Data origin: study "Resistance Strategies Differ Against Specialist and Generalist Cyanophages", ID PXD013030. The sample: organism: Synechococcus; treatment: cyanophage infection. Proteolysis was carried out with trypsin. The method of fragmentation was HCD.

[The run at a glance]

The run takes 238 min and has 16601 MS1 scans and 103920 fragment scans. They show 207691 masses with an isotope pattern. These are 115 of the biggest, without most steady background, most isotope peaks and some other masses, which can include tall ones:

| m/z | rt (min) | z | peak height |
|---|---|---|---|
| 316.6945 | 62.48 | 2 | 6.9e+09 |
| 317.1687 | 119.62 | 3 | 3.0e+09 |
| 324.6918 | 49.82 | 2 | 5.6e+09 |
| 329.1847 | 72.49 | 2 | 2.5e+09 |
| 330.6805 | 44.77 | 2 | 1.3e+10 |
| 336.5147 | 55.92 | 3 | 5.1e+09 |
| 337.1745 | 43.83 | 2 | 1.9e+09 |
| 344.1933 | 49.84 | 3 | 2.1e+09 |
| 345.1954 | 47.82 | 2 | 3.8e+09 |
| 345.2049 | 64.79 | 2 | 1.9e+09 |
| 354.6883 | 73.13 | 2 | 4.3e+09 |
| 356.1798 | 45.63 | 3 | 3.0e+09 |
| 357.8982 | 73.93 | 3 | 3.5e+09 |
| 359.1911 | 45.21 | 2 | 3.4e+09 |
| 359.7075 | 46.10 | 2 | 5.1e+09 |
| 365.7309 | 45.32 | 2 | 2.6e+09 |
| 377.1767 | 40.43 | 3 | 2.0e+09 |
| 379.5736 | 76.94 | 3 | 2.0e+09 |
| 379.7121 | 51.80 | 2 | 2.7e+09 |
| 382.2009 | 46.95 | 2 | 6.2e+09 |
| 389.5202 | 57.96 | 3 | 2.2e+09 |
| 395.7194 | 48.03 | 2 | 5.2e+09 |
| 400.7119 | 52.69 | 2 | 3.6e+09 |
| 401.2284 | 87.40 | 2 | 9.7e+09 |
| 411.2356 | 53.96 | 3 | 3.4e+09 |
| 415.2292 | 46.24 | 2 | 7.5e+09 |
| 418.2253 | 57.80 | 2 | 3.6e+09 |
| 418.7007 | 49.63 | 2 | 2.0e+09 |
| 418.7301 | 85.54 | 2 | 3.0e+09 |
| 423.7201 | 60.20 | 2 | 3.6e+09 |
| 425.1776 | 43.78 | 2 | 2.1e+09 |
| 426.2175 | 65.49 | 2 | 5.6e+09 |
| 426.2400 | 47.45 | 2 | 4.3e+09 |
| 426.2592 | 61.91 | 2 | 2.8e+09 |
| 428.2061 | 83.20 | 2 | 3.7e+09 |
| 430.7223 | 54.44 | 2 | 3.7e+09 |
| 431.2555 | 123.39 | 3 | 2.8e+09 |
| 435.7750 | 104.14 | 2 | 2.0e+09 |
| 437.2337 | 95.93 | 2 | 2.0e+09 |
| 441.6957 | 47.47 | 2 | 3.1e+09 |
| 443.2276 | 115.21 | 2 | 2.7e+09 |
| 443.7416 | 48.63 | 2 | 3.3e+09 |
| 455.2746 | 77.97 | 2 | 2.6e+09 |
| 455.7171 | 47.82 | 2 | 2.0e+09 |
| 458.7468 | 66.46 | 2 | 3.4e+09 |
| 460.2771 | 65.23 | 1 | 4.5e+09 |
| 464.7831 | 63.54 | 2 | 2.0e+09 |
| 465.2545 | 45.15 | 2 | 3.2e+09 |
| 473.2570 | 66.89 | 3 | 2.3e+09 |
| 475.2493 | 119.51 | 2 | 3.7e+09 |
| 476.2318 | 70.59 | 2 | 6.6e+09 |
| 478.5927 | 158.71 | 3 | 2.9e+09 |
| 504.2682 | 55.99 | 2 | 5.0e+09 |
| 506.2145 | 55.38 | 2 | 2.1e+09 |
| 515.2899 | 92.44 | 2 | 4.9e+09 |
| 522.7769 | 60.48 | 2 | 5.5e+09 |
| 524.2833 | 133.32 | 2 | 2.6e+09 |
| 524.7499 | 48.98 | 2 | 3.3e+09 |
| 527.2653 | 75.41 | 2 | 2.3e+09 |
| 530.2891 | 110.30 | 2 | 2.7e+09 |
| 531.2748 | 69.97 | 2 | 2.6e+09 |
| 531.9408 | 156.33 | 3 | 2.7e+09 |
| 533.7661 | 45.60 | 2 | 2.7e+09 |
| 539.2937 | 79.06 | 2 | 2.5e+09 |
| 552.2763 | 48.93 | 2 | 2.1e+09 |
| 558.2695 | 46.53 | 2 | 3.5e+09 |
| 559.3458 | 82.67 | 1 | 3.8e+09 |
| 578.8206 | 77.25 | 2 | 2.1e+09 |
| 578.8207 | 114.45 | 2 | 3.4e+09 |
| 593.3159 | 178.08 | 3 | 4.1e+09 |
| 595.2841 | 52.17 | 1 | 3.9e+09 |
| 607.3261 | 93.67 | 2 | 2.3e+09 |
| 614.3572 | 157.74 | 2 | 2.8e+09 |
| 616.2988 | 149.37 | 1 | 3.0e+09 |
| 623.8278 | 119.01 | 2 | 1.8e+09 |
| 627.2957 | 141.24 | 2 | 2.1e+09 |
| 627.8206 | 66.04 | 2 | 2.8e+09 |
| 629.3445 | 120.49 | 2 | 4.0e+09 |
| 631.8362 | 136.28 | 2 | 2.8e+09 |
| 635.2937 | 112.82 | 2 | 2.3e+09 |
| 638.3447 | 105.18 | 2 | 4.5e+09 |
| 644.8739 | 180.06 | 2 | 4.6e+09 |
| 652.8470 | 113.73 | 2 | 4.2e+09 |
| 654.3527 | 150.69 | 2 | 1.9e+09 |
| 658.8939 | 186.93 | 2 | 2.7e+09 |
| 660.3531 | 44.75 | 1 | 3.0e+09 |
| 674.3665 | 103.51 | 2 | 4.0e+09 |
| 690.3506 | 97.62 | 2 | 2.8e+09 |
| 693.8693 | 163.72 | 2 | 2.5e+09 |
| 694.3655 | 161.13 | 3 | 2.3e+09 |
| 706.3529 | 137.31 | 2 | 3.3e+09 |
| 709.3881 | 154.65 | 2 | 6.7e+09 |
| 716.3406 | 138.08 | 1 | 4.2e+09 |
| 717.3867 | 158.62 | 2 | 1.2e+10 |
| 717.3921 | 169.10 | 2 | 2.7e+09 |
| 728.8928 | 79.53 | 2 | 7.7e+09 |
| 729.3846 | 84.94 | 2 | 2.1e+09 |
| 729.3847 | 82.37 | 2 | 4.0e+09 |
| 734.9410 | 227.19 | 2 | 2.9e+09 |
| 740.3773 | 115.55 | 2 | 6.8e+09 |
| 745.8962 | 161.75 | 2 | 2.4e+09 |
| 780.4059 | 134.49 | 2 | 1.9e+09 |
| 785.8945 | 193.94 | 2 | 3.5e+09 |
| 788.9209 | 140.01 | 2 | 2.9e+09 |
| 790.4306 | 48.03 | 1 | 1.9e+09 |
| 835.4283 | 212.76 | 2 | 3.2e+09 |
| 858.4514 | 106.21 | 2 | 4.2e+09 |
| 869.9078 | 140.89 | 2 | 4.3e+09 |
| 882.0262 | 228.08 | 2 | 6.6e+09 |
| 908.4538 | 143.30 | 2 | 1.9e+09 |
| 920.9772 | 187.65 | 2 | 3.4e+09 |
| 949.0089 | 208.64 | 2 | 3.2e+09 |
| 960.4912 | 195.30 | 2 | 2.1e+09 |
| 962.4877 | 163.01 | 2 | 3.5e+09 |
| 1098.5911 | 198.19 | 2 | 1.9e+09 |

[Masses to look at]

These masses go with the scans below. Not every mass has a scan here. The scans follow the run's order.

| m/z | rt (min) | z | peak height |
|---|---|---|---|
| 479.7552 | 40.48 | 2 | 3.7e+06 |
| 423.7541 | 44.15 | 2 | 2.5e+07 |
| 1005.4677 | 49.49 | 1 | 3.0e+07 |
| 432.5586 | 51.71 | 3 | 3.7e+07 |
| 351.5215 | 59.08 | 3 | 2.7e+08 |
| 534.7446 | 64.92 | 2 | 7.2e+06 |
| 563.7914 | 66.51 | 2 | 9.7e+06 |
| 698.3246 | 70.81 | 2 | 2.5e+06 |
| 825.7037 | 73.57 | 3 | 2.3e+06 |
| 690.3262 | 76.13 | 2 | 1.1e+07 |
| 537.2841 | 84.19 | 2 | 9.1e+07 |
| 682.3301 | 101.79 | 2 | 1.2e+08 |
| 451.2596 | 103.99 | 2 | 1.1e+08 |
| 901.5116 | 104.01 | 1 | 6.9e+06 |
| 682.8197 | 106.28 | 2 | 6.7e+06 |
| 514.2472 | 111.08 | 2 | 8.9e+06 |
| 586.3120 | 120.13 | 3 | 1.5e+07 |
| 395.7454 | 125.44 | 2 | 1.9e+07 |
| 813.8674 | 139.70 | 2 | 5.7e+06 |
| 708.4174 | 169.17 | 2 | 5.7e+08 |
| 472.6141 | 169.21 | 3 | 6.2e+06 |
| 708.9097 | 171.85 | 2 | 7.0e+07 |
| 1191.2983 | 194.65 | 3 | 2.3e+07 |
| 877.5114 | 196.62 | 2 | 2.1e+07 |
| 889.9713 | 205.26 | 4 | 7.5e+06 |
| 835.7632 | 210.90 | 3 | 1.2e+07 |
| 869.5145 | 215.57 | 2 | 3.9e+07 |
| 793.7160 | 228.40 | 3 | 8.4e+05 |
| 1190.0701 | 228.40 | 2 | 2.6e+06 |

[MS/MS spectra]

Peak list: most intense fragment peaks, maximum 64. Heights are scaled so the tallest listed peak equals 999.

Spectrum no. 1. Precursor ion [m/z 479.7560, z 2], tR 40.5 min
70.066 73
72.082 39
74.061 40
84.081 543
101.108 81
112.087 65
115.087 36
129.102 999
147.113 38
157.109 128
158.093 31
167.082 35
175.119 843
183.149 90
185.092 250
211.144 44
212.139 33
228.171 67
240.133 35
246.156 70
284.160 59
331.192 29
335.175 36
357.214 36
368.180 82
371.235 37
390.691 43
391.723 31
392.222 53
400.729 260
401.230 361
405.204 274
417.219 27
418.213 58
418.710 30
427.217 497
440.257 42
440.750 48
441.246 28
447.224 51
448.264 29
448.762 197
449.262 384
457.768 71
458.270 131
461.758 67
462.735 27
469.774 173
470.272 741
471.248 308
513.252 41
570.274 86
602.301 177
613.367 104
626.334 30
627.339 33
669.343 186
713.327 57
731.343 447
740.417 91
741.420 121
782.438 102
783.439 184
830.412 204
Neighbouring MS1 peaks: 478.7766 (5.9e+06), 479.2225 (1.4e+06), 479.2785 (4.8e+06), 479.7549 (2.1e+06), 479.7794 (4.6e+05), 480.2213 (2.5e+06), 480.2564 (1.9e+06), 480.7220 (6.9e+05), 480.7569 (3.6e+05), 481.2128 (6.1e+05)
Annotated peaks:
175.119	y1
417.219	y3
602.301	y5
731.343	y6
830.412	y7
228.171	b2
357.214	b3
157.109	y1-H2O
158.093	y1-NH3
713.327	y6-H2O
211.144	b2-NH3
101.108	a1
471.248	prec-NH3^2
72.082	imm(V)
84.081	imm(K-NH3)
112.087	imm(R-NH3)
Leading candidate: KVEGQQNR - almost certain, 99%

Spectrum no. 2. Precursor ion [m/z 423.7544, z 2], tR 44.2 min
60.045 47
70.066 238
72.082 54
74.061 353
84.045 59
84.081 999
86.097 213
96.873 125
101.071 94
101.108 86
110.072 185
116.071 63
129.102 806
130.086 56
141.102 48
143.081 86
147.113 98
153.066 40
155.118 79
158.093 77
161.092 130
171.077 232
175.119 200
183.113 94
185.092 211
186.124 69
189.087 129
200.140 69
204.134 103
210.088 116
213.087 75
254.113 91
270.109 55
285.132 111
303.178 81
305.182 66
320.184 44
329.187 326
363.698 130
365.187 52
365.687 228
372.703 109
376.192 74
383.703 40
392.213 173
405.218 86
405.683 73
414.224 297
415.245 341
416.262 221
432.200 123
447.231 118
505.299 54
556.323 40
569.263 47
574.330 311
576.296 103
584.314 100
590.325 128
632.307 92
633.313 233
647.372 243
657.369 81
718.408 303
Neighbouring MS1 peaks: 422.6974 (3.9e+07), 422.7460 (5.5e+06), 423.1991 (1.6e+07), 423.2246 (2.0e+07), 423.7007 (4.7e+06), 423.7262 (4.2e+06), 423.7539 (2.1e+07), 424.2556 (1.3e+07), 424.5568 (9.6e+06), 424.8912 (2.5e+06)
Annotated peaks:
147.113	y1
204.134	y2
305.182	y3
392.213	y4
505.299	y5
647.372	y7
718.408	y8
200.140	b2
129.102	y1-H2O
130.086	y1-NH3
186.124	y2-H2O
183.113	b2-NH3
101.108	a1
415.245	prec-NH3^2
60.045	imm(S)
74.061	imm(T)
84.081	imm(K-NH3)
86.097	imm(L/I)
Leading candidate: KAAAISTGK - almost certain, 99%

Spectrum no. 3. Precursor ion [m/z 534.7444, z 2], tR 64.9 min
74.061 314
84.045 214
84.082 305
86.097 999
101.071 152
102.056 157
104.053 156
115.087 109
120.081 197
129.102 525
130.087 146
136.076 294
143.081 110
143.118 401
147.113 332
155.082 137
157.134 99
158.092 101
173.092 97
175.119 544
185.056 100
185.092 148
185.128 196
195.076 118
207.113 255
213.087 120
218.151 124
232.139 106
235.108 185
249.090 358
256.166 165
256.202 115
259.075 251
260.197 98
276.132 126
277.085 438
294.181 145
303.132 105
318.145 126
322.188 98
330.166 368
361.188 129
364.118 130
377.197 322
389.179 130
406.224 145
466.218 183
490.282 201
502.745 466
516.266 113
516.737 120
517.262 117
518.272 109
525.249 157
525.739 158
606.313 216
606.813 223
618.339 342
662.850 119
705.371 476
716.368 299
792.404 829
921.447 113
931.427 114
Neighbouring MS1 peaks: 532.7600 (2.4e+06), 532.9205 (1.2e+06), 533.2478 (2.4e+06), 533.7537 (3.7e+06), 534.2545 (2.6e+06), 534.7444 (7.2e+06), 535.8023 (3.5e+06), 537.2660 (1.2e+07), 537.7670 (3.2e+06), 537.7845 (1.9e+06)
Annotated peaks:
175.119	y1
377.197	y3
490.282	y4
618.339	y6
705.371	y7
792.404	y8
921.447	y9
277.085	b2
364.118	b3
158.092	y1-NH3
213.087	b2-CH4SO
259.075	b2-H2O
249.090	a2
502.745	prec-CH4SO^2
525.739	prec-H2O^2
256.166	int. AIA
303.132	int. SSGA
84.045	imm(E-H2O)
86.097	imm(L/I)
102.056	imm(E)
104.053	imm(M)
Leading candidate: M[+15.9949]ESSGAIAMR - almost certain, 99%

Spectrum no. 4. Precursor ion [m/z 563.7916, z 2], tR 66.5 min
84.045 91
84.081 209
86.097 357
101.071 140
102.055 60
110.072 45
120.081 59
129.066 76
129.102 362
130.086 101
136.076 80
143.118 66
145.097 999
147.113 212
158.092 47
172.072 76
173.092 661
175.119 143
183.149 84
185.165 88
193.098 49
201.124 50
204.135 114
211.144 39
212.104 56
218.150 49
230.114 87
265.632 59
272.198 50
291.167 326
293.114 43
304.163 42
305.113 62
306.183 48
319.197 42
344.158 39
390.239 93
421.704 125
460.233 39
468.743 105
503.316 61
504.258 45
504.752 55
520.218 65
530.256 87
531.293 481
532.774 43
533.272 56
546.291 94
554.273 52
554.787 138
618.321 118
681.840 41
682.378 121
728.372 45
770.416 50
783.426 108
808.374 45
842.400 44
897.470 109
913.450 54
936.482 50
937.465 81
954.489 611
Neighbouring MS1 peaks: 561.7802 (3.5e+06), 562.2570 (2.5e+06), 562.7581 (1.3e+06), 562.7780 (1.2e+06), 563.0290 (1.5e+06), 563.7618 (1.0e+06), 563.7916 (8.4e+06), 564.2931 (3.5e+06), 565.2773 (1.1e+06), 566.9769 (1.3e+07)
Annotated peaks:
147.113	y1
218.150	y2
319.197	y3
531.293	b4
129.102	y1-H2O
130.086	y1-NH3
201.124	y2-NH3
554.787	prec-NH3^2
84.045	imm(E-H2O)
84.081	imm(K-NH3)
86.097	imm(L/I)
102.055	imm(E)
120.081	imm(F)
Leading candidate: RLNFM[+15.9949]ETAK as its M+1 isotope - about even, 55%

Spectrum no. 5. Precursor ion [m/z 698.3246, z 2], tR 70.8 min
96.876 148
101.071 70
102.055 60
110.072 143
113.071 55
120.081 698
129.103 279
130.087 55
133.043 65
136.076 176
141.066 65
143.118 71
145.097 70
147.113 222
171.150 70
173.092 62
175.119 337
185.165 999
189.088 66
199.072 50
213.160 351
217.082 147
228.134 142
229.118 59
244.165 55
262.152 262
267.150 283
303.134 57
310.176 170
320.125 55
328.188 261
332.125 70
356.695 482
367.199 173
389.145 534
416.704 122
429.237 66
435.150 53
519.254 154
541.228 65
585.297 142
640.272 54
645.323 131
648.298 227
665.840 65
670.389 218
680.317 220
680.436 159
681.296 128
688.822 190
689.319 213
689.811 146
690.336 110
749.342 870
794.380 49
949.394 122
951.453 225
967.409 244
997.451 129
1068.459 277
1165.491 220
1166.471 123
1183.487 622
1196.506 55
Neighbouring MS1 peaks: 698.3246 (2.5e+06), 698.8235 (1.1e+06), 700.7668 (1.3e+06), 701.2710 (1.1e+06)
Annotated peaks:
175.119	y1
519.254	y4
648.298	y5
749.342	y6
967.409	y7
1068.459	y8
1183.487	y9
213.160	b2
328.188	b3
429.237	b4
949.394	y7-H2O
1165.491	y9-H2O
1166.471	y9-NH3
640.272	y10-NH3^2
310.176	b3-H2O
185.165	a2
689.319	prec-H2O^2
689.811	prec-NH3^2
189.088	int. DT-CO
199.072	int. DT-H2O
217.082	int. DT
229.118	int. ID
320.125	int. TW[+31.9898]
435.150	int. DTW[+31.9898]
102.055	imm(E)
Leading candidate: VIDTW[+31.9898]TETNER - highly likely, 90%

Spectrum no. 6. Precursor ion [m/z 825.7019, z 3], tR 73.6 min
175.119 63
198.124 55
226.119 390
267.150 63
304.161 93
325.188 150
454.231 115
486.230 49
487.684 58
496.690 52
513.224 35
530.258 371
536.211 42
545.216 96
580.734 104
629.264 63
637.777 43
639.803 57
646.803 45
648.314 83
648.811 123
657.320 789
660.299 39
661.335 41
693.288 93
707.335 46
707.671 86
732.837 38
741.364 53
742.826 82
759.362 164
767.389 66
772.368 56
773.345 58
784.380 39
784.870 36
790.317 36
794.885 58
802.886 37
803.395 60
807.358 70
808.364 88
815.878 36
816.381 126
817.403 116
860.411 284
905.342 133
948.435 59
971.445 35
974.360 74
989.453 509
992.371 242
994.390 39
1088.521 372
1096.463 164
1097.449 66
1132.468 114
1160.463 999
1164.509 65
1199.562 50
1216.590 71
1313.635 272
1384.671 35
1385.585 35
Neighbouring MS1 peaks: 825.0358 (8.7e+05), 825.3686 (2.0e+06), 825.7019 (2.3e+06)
Annotated peaks:
175.119	y1
304.161	y2
530.258	y4
759.362	y6
860.411	y7
989.453	y8
1088.521	y9
1216.590	y10
1313.635	y11
657.320	y11^2
1384.671	y12
741.364	y13^2
790.317	b7
905.342	b8
992.371	b9
496.690	b9^2
545.216	b10^2
1160.463	b11
580.734	b11^2
629.264	b12^2
1385.585	b13
693.288	b13^2
742.826	b14^2
513.224	y4-NH3
971.445	y8-H2O
486.230	y8-H2O^2
1199.562	y10-NH3
648.314	y11-H2O^2
648.811	y11-NH3^2
974.360	b9-H2O
487.684	b9-H2O^2
536.211	b10-H2O^2
1096.463	b11-CH4SO
1132.468	a11
198.124	int. PQ-CO
226.119	int. PQ
325.188	int. PQV
454.231	int. PQVE
Leading candidate: M[+15.9949]AGQRDDDSPAPQVETTQPEER as its M+2 isotope - almost certain, 99%

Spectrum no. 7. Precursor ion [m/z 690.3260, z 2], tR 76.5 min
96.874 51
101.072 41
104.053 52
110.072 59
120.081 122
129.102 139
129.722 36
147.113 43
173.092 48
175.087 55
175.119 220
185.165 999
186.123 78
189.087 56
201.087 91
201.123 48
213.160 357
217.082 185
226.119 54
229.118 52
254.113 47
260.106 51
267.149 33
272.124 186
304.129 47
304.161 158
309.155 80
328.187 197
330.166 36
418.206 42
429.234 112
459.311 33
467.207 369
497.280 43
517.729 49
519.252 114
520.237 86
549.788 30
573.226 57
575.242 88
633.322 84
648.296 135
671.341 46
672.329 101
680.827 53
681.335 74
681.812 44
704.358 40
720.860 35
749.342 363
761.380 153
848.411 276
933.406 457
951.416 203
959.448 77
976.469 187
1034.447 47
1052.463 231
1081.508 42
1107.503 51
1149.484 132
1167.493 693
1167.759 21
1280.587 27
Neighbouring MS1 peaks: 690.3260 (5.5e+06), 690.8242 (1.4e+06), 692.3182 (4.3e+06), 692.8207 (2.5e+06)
Relative to scan 5, this peptide measures about 16.00 Da lighter. Recurring here: scan 5's b2, b3, b4, y1, y4, y5 and y6. Shifted by that mass: scan 5's y7 to 951.416, y8 to 1052.463, y9 to 1167.493.
Annotated peaks:
175.119	y1
304.161	y2
418.206	y3
519.252	y4
648.296	y5
749.342	y6
951.416	y7
1052.463	y8
1167.493	y9
1280.587	y10
213.160	b2
328.187	b3
429.234	b4
933.406	y7-H2O
467.207	y7-H2O^2
1034.447	y8-H2O
517.729	y8-H2O^2
1149.484	y9-H2O
575.242	y9-H2O^2
185.165	a2
681.812	prec-NH3^2
189.087	int. DT-CO
201.123	int. ID-CO
217.082	int. DT
229.118	int. ID
304.129	int. TW[+15.9949]
330.166	int. IDT
Leading candidate: VIDTW[+15.9949]TETNER - highly likely, 90%

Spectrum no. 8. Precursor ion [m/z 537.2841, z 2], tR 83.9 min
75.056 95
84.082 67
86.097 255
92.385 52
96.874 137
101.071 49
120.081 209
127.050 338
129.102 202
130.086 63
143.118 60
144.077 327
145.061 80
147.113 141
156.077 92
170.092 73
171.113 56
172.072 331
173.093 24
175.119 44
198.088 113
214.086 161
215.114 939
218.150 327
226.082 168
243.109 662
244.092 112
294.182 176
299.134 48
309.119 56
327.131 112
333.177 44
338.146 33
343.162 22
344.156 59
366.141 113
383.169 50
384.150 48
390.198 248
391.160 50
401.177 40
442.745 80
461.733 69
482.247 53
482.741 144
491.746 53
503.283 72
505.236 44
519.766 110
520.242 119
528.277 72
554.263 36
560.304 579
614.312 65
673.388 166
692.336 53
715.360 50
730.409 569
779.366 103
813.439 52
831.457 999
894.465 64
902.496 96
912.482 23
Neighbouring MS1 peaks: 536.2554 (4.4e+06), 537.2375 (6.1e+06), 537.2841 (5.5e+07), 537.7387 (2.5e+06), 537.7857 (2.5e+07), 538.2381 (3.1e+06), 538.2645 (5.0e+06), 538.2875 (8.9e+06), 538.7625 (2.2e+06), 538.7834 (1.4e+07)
Annotated peaks:
147.113	y1
218.150	y2
333.177	y3
390.198	y4
503.283	y5
560.304	y6
673.388	y7
730.409	y8
831.457	y9
902.496	y10
172.072	b1
243.109	b2
344.156	b3
401.177	b4
129.102	y1-H2O
130.086	y1-NH3
813.439	y9-H2O
442.745	y10-H2O^2
226.082	b2-NH3
327.131	b3-NH3
383.169	b4-H2O
384.150	b4-NH3
144.077	a1
215.114	a2
528.277	prec-H2O^2
143.118	int. GL-CO
171.113	int. GL
173.093	int. AT
244.092	int. GDA
343.162	int. GLGD
84.082	imm(K-NH3)
86.097	imm(L/I)
Leading candidate: [+57.0215]-NATGLGLGDAK - more likely than not, 80%

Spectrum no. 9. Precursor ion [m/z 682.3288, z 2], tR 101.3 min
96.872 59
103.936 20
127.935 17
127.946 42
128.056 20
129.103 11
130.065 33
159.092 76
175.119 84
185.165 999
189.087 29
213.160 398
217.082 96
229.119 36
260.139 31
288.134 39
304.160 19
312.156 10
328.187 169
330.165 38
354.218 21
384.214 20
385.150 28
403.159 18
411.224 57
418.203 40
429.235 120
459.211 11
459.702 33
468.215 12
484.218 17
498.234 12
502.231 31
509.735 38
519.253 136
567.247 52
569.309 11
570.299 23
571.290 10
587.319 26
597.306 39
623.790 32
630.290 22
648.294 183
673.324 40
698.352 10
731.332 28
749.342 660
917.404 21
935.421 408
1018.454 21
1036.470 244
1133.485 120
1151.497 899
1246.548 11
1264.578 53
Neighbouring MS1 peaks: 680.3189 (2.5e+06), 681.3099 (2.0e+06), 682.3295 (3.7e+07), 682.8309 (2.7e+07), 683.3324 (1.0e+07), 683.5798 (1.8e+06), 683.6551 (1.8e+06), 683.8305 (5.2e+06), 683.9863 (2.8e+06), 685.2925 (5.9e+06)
Against scan 7, this peptide measures about 15.99 Da lighter. Recurring here: scan 7's b3, b4, y1, y2, y3, y4, y5 and y6. Shifted by that mass: that scan's y7 to 935.421, y8 to 1036.470, y9 to 1151.497, y10 to 1264.578.
Annotated peaks:
175.119	y1
304.160	y2
418.203	y3
519.253	y4
648.294	y5
749.342	y6
935.421	y7
468.215	y7^2
1036.470	y8
1151.497	y9
1264.578	y10
213.160	b2
328.187	b3
429.235	b4
502.231	y4-NH3
630.290	y5-H2O
731.332	y6-H2O
917.404	y7-H2O
459.211	y7-H2O^2
459.702	y7-NH3^2
1018.454	y8-H2O
509.735	y8-H2O^2
1133.485	y9-H2O
567.247	y9-H2O^2
623.790	y10-H2O^2
411.224	b4-H2O
597.306	b5-H2O
698.352	b6-H2O
185.165	a2
673.324	prec-H2O^2
189.087	int. DT-CO
217.082	int. DT
229.119	int. ID
260.139	int. TW-CO
288.134	int. TW
312.156	int. IDT-H2O
330.165	int. IDT
385.150	int. DTW-H2O
403.159	int. DTW
159.092	imm(W)
Leading candidate: VIDTWTETNER - almost certain, 99%

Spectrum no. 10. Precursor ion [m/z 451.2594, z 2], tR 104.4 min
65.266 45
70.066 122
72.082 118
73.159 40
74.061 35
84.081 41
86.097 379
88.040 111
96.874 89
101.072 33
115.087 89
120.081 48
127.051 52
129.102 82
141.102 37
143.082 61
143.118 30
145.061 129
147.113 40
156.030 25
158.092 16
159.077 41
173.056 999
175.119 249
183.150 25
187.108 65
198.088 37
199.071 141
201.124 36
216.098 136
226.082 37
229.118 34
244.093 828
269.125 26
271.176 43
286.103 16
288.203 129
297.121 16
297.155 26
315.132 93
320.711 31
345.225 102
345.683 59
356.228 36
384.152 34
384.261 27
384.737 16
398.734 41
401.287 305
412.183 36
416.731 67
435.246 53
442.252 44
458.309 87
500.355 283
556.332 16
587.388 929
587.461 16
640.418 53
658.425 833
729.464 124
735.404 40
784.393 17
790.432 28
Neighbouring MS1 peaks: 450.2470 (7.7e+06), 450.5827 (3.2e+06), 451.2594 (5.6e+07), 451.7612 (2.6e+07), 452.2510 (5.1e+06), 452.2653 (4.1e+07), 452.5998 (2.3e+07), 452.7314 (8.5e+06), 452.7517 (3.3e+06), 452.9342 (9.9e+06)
Annotated peaks:
175.119	y1
288.203	y2
401.287	y3
500.355	y4
587.388	y5
658.425	y6
729.464	y7
173.056	b2
244.093	b3
315.132	b4
158.092	y1-NH3
271.176	y2-NH3
384.261	y3-NH3
640.418	y6-H2O
320.711	y6-H2O^2
356.228	y7-H2O^2
384.737	y8-H2O^2
226.082	b3-H2O
297.121	b4-H2O
384.152	b5-H2O
88.040	a1
145.061	a2
216.098	a3
442.252	prec-H2O^2
115.087	int. AA-CO
143.082	int. AA
159.077	int. AS
187.108	int. SV
72.082	imm(V)
86.097	imm(L/I)
Leading candidate: DGAASVLIR - almost certain, 99%

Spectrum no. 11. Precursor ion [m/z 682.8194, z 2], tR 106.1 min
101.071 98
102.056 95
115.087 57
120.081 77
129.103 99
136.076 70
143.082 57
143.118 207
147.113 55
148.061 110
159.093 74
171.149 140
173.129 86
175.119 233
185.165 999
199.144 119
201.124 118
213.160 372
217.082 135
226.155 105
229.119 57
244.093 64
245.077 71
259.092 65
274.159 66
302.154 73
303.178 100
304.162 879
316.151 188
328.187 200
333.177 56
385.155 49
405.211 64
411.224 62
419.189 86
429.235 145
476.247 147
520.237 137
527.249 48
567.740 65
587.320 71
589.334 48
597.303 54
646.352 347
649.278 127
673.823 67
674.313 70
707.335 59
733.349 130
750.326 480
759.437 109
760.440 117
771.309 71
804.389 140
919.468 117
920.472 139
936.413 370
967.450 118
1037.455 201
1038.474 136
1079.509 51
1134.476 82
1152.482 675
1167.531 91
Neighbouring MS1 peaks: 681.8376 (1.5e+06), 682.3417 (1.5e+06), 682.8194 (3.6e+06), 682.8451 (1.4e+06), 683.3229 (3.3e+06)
Against scan 9, this peptide measures about 0.98 Da heavier. Shared peaks include that scan's b2, b3, b4, y1 and y2. Moved by the same mass: that scan's y3 to 419.189, y4 to 520.237, y5 to 649.278, y6 to 750.326, y7 to 936.413.
Annotated peaks:
175.119	y1
304.162	y2
419.189	y3
520.237	y4
649.278	y5
750.326	y6
936.413	y7
1037.455	y8
1152.482	y9
213.160	b2
328.187	b3
429.235	b4
1134.476	y9-H2O
567.740	y9-H2O^2
411.224	b4-H2O
597.303	b5-H2O
185.165	a2
674.313	prec-NH3^2
201.124	int. ID-CO
217.082	int. DT
229.119	int. ID
245.077	int. N[+0.9840]E
102.056	imm(E)
159.093	imm(W)
Leading candidate: VIDTWTETN[+0.9840]ER - almost certain, 99%

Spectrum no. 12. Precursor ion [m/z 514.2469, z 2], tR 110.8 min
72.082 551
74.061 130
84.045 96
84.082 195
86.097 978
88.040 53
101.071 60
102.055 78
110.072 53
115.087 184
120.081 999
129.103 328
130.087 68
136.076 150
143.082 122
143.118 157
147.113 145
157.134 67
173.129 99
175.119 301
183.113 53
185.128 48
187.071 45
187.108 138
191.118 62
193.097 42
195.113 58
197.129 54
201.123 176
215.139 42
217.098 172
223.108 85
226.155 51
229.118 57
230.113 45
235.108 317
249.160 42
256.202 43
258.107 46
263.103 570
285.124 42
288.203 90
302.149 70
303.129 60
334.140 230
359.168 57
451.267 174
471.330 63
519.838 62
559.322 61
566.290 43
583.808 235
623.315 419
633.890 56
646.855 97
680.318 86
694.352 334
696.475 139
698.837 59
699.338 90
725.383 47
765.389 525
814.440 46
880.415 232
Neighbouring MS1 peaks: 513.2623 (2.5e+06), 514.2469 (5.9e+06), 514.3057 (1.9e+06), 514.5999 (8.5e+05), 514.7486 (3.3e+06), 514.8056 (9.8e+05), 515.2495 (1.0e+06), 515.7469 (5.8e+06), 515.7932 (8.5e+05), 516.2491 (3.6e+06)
Annotated peaks:
175.119	y1
288.203	y2
451.267	y3
566.290	y4
623.315	y5
694.352	y6
765.389	y7
880.415	y8
263.103	b2
334.140	b3
235.108	a2
115.087	int. AA-CO
143.082	int. AA
187.071	int. DA
258.107	int. DAA
86.097	imm(L/I)
88.040	imm(D)
120.081	imm(F)
136.076	imm(Y)
Leading candidate: FDAAGDYIR - almost certain, 99%

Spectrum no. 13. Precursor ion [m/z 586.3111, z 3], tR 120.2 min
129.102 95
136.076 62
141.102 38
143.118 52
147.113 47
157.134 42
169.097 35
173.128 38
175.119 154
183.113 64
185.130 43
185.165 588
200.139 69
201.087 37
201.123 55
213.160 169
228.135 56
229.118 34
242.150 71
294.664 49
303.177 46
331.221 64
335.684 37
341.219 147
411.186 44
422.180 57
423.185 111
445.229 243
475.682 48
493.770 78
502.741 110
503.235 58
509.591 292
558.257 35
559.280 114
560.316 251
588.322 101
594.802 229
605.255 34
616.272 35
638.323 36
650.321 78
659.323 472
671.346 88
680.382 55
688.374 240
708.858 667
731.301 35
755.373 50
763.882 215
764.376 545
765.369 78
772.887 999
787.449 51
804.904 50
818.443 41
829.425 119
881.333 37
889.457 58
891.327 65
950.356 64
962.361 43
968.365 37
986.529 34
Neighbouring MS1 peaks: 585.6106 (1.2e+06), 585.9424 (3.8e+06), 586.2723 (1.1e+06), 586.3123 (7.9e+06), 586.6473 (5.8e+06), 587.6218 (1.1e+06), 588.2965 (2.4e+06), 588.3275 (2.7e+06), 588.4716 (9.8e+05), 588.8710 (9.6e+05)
Annotated peaks:
175.119	y1
331.221	y2
588.322	y4
294.664	y4^2
889.457	y7
445.229	y7^2
502.741	y8^2
559.280	y9^2
594.802	y10^2
659.323	y11^2
708.858	y12^2
772.887	y13^2
829.425	y14^2
213.160	b2
341.219	b3
650.321	y11-H2O^2
763.882	y13-H2O^2
764.376	y13-NH3^2
185.165	a2
157.134	int. AI-CO
185.130	int. AI
200.139	int. QV-CO
201.087	int. EA
201.123	int. VE-CO
228.135	int. QV
229.118	int. VE
242.150	int. IQ
Leading candidate: VIQVEAIDVSDQERR - almost certain, 99%
Probably co-isolated: FPSASDM[+15.9949]ESVQGSIQR, 3+, precursor 585.61. Ions: y2 303.177, y5 560.316, b6 605.255, y6 688.374, b8 881.333, b9 968.365

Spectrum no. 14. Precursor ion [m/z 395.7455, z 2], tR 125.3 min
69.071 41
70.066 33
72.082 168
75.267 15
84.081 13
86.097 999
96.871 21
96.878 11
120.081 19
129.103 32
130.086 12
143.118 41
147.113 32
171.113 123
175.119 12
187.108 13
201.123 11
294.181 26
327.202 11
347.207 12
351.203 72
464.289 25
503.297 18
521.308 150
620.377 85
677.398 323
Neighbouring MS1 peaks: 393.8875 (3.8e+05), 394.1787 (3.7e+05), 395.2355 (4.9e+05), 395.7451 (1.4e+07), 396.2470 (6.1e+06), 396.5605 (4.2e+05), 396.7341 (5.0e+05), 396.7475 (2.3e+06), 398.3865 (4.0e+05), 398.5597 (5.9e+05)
Annotated peaks:
147.113	y1
294.181	y2
351.203	y3
464.289	y4
521.308	y5
620.377	y6
677.398	y7
171.113	b2
327.202	b4
129.103	y1-H2O
130.086	y1-NH3
143.118	a2
72.082	imm(V)
84.081	imm(K-NH3)
86.097	imm(L/I)
120.081	imm(F)
Leading candidate: IGVGIGFK - almost certain, 99%

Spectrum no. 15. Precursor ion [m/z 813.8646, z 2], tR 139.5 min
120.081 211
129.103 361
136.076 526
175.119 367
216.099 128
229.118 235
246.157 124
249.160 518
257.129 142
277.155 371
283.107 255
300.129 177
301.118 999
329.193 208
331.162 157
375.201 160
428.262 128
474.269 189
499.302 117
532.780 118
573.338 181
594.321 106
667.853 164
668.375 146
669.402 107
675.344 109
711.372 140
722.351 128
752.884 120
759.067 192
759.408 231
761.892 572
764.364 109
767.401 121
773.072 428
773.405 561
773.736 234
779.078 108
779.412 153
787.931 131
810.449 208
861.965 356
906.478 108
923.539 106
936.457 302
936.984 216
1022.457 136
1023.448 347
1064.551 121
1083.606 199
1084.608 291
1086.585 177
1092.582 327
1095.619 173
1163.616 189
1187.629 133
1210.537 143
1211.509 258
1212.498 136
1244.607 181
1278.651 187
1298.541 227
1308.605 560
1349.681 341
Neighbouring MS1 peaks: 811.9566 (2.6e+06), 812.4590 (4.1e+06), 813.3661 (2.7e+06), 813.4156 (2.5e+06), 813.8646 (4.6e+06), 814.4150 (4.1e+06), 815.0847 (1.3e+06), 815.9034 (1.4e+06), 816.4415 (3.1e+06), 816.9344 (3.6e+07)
Annotated peaks: none
Leading candidate: none found

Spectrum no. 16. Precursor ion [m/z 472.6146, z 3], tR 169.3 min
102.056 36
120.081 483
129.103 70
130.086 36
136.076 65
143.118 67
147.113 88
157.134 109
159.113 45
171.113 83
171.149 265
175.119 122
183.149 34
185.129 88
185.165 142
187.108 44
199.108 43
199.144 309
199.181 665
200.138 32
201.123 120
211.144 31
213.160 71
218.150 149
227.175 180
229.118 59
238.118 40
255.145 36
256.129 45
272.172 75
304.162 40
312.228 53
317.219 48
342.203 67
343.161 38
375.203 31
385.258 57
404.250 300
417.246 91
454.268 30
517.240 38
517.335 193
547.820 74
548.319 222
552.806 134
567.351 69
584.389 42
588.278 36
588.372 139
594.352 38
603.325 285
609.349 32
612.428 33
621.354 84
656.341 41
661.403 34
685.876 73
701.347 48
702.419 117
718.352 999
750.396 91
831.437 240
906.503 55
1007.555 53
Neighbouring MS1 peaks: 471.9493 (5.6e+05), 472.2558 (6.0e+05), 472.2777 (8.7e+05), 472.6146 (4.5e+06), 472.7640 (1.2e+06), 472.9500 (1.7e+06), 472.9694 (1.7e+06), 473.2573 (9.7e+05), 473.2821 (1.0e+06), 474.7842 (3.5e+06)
Annotated peaks:
147.113	y1
218.150	y2
317.219	y3
159.113	y3^2
404.250	y4
517.335	y5
588.372	y6
702.419	y7
906.503	y9
1007.555	y10
552.806	y11^2
609.349	y12^2
199.144	b2
312.228	b3
567.351	b6
129.103	y1-H2O
130.086	y1-NH3
200.138	y2-H2O
201.123	y2-NH3
171.149	a2
238.118	int. PTG-H2O
256.129	int. PTG
517.240	int. PTGFN
588.278	int. PTGFNA
120.081	imm(F)
Leading candidate: VVLPTGFNAISVAK - almost certain, 99%

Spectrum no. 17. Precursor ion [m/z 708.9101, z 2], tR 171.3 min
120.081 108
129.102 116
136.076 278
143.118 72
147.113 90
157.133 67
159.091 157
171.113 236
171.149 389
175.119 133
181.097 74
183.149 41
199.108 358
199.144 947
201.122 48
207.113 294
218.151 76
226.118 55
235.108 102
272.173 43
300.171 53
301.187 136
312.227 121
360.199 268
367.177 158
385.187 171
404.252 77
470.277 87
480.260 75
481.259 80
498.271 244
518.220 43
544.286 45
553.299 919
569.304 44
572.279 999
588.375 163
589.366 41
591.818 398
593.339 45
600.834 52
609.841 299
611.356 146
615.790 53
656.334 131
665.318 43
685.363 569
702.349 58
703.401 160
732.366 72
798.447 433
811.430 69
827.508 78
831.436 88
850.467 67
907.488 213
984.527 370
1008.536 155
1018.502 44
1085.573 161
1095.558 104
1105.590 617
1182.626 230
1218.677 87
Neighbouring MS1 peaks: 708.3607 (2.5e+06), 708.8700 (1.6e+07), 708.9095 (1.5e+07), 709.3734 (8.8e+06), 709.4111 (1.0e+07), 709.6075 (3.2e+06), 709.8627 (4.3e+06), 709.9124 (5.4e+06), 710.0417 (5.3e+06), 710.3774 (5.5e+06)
Against scan 16, this peptide measures about 0.98 Da heavier. Shared peaks include that scan's b2, b3, y1, y2, y4 and y6. Moved by the same mass, divided by the ion's charge: that scan's y7 to 703.401, y9 to 907.488, y10 to 1008.536, y11^2 to 553.299, y12^2 to 609.841.
Annotated peaks:
147.113	y1
218.151	y2
404.252	y4
588.375	y6
703.401	y7
850.467	y8
907.488	y9
1008.536	y10
1105.590	y11
553.299	y11^2
1218.677	y12
609.841	y12^2
199.144	b2
312.227	b3
129.102	y1-H2O
201.122	y2-NH3
600.834	y12-H2O^2
811.430	b8-H2O
171.149	a2
143.118	int. VA-CO
171.113	int. VA
181.097	int. PT-H2O
199.108	int. PT
120.081	imm(F)
Leading candidate: VVLPTGFN[+0.9840]AISVAK - almost certain, 99%

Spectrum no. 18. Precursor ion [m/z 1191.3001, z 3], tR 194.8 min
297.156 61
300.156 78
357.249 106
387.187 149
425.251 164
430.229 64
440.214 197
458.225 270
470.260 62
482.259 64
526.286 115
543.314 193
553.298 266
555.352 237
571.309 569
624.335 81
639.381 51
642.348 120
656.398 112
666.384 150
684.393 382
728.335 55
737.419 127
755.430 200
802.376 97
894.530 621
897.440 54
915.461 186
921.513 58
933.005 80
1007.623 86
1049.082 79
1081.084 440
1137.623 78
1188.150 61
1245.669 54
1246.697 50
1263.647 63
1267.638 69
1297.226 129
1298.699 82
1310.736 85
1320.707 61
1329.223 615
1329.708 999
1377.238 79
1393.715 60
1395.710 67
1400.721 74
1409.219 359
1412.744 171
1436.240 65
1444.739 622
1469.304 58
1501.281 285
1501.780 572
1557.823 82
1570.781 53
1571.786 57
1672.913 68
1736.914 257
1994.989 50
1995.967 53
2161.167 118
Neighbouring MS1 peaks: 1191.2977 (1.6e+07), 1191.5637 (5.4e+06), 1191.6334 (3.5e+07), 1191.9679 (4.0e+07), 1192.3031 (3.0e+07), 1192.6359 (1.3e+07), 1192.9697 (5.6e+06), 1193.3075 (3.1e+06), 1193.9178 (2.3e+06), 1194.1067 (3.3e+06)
Annotated peaks:
357.249	y3
555.352	y5
894.530	y8
1007.623	y9
1310.736	y12
1736.914	y16
933.005	y17^2
2161.167	y20
1081.084	y20^2
1137.623	y21^2
1188.150	y22^2
1329.223	y25^2
1409.219	y26^2
1501.281	y28^2
387.187	b4
458.225	b5
571.309	b6
684.393	b7
755.430	b8
915.461	b9
1444.739	b28^2
1672.913	y16-CH4SO
1049.082	y20-CH4SO^2
1320.707	y25-NH3^2
1377.238	y26-CH4SO^2
1400.721	y26-NH3^2
440.214	b5-H2O
553.298	b6-H2O
666.384	b7-H2O
737.419	b8-H2O
897.440	b9-H2O
1393.715	b14-H2O
1436.240	b28-NH3^2
430.229	a5
543.314	a6
656.398	a7
297.156	int. PAQ
300.156	int. LDA
425.251	int. PAQK
1501.780	y28^2+i
Leading candidate: TGLDALIAC[+57.0215]PANTLPAQKPEAEGM[+15.9949]VIPIEPTPLK - almost certain, 99%

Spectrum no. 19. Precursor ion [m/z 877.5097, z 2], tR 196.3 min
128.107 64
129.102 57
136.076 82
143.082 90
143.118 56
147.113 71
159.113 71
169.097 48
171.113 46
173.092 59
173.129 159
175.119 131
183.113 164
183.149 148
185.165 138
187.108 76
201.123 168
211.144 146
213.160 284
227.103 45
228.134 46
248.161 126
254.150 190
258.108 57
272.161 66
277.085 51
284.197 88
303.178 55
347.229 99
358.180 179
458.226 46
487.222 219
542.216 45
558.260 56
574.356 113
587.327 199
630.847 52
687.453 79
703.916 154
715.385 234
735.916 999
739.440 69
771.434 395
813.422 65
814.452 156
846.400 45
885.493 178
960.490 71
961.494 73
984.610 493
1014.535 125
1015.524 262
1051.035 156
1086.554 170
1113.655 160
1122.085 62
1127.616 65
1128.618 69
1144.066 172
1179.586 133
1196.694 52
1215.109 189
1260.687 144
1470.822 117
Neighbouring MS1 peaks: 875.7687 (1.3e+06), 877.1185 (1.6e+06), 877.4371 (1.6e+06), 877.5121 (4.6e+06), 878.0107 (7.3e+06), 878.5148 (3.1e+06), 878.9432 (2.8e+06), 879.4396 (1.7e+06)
Annotated peaks:
147.113	y1
248.161	y2
347.229	y3
574.356	y6
984.610	y10
1113.655	y11
1260.687	y12
630.847	y12^2
1470.822	y14
735.916	y14^2
771.434	y15^2
213.160	b2
284.197	b3
129.102	y1-H2O
1196.694	y12-CH4SO
703.916	y14-CH4SO^2
739.440	y15-CH4SO^2
185.165	a2
228.134	int. LGG
358.180	int. PLM[+15.9949]
487.222	int. PLM[+15.9949]E
Leading candidate: VLAPLM[+15.9949]EPSILGGIVTK - almost certain, 99%

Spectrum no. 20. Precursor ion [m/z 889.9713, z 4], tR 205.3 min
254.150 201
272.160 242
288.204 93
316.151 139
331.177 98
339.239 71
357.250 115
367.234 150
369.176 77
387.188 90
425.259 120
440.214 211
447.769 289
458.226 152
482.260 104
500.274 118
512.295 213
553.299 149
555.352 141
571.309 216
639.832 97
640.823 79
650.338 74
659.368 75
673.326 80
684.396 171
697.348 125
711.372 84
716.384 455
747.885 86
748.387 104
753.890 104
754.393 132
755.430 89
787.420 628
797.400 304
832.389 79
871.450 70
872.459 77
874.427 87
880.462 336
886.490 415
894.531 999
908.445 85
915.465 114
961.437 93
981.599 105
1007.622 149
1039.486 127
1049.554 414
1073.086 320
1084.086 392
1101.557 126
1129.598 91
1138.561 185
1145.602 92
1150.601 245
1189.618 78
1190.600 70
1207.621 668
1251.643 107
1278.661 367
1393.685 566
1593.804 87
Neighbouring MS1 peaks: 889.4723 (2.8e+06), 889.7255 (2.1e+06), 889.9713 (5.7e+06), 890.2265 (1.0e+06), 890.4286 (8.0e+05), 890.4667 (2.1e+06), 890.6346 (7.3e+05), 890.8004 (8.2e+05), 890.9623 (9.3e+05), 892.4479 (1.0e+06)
Compared with scan 18, this peptide measures about 15.02 Da lighter. The peaks in common include that scan's b6, b7, b8, b9, y3, y5, y8 and y9.
Annotated peaks:
357.250	y3
555.352	y5
894.531	y8
447.769	y8^2
1007.622	y9
1073.086	y20^2
272.160	b3
387.188	b4
458.226	b5
571.309	b6
684.396	b7
755.430	b8
915.465	b9
339.239	y3-H2O
254.150	b3-H2O
369.176	b4-H2O
440.214	b5-H2O
553.299	b6-H2O
Leading candidate: TGLDALIAC[+57.0215]PAN[+0.9840]TLPAQKPEAEGMVIPIEPTPLK - more likely than not, 80% or TGLDALIAC[+57.0215]PANTLPAQKPEAEGMVIPIEPTPLK as its M+1 isotope - less likely, 5%

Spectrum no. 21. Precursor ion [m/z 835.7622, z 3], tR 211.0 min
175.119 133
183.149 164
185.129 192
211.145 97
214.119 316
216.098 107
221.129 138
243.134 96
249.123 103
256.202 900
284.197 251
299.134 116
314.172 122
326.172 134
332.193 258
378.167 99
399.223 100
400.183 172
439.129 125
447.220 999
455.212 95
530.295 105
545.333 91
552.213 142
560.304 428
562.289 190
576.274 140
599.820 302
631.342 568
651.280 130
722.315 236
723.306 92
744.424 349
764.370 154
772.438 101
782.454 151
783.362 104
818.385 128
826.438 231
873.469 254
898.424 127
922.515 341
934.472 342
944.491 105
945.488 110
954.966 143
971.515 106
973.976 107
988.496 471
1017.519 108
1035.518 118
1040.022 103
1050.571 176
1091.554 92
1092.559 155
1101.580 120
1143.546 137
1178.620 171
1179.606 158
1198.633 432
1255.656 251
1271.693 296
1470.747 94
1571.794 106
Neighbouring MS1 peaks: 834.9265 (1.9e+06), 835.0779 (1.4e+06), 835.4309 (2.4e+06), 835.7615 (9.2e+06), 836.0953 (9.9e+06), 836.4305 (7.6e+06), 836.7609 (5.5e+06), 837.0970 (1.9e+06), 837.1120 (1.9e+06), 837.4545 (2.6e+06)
Annotated peaks:
175.119	y1
922.515	y8
1050.571	y10
1178.620	y11
898.424	y17^2
954.966	y18^2
1040.022	y20^2
185.129	b2
Leading candidate: ALLEAVINDADAMQGAPELSIAHR - highly likely, 90%

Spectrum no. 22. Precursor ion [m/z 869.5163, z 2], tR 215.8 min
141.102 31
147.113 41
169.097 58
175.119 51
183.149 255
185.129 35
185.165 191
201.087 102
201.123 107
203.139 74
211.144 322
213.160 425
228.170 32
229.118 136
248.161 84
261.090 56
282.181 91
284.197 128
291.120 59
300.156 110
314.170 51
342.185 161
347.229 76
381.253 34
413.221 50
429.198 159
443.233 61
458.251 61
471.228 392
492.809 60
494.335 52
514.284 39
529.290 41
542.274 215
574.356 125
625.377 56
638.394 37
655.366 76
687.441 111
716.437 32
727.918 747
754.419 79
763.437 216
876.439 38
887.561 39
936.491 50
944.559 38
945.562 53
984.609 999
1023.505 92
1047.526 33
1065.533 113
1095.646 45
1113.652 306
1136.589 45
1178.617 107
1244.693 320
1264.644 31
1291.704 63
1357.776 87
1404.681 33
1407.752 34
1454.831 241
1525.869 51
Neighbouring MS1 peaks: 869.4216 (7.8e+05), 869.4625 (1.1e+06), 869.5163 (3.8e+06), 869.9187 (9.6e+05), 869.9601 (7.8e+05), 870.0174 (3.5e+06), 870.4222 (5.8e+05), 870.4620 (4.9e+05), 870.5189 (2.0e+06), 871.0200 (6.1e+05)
Compared with scan 19, this peptide measures about 15.99 Da lighter. The peaks in common include that scan's b2, b3, y1, y2, y3, y6, y10 and y11. Moved by the same mass, divided by the ion's charge: that scan's y12 to 1244.693, y14 to 1454.831, y14^2 to 727.918, y15^2 to 763.437.
Annotated peaks:
147.113	y1
248.161	y2
347.229	y3
574.356	y6
687.441	y7
887.561	y9
984.609	y10
492.809	y10^2
1113.652	y11
1244.693	y12
1357.776	y13
1454.831	y14
727.918	y14^2
1525.869	y15
763.437	y15^2
213.160	b2
284.197	b3
381.253	b4
494.335	b5
625.377	b6
754.419	b7
1095.646	y11-H2O
185.165	a2
141.102	int. AP-CO
169.097	int. AP
183.149	int. PL-CO
185.129	int. LA
201.123	int. SI
211.144	int. PL
261.090	int. ME
282.181	int. LAP
342.185	int. PLM
413.221	int. APLM
471.228	int. PLME
Leading candidate: VLAPLMEPSILGGIVTK - almost certain, 99%

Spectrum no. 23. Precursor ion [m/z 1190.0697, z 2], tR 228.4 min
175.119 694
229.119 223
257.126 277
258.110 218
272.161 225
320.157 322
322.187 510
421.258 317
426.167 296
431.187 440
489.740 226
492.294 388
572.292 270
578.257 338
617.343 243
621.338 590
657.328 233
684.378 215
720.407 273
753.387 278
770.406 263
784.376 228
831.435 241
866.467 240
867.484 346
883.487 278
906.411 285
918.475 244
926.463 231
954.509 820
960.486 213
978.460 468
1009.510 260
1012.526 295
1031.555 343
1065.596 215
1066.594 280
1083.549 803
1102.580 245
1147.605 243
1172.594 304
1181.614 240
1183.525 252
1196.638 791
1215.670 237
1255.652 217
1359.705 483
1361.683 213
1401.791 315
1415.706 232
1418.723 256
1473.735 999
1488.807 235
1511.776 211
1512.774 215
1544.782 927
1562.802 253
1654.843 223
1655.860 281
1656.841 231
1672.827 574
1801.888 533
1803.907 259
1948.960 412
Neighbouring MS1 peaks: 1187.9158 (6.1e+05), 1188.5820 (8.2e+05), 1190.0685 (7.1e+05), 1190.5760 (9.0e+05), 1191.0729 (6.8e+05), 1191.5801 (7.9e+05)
Annotated peaks:
175.119	y1
322.187	y2
421.258	y3
492.294	y4
621.338	y5
720.407	y6
867.484	y7
954.509	y8
1083.549	y9
1196.638	y10
1359.705	y11
1473.735	y12
1544.782	y13
1672.827	y14
1801.888	y15
1948.960	y16
431.187	b4
578.257	b5
906.411	b8
1654.843	y14-H2O
229.119	int. VE
257.126	int. QQ
258.110	int. EQ
1655.860	y14-H2O+i
Leading candidate: SSQQFEQANYLESFVEAVFR - almost certain, 99%

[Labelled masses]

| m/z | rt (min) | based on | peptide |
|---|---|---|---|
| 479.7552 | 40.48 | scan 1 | KVEGQQNR |
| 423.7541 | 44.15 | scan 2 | KAAAISTGK |
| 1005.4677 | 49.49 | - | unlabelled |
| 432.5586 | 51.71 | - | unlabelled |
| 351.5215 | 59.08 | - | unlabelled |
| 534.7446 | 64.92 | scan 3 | M[+15.9949]ESSGAIAMR |
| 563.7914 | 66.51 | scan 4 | RLNFM[+15.9949]ETAK as its M+1 isotope (uncertain) |
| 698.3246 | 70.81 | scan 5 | VIDTW[+31.9898]TETNER |
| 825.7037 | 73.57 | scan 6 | M[+15.9949]AGQRDDDSPAPQVETTQPEER as its M+2 isotope |
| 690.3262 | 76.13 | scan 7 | VIDTW[+15.9949]TETNER |
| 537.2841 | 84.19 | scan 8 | [+57.0215]-NATGLGLGDAK (uncertain) |
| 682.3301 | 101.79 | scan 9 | VIDTWTETNER |
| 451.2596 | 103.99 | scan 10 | DGAASVLIR |
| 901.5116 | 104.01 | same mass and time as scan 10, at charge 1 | DGAASVLIR |
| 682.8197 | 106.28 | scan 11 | VIDTWTETN[+0.9840]ER |
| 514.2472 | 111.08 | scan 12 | FDAAGDYIR |
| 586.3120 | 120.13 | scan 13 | VIQVEAIDVSDQERR |
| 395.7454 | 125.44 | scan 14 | IGVGIGFK |
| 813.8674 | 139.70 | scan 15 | unlabelled |
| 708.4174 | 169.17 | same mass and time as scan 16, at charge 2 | VVLPTGFNAISVAK |
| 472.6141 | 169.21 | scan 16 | VVLPTGFNAISVAK |
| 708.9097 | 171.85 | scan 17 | VVLPTGFN[+0.9840]AISVAK |
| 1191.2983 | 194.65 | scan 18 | TGLDALIAC[+57.0215]PANTLPAQKPEAEGM[+15.9949]VIPIEPTPLK |
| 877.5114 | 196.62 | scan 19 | VLAPLM[+15.9949]EPSILGGIVTK |
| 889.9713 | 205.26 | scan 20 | TGLDALIAC[+57.0215]PAN[+0.9840]TLPAQKPEAEGMVIPIEPTPLK (modification uncertain) |
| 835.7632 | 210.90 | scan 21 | ALLEAVINDADAMQGAPELSIAHR |
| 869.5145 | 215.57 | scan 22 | VLAPLMEPSILGGIVTK |
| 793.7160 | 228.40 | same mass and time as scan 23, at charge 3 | SSQQFEQANYLESFVEAVFR |
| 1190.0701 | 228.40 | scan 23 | SSQQFEQANYLESFVEAVFR |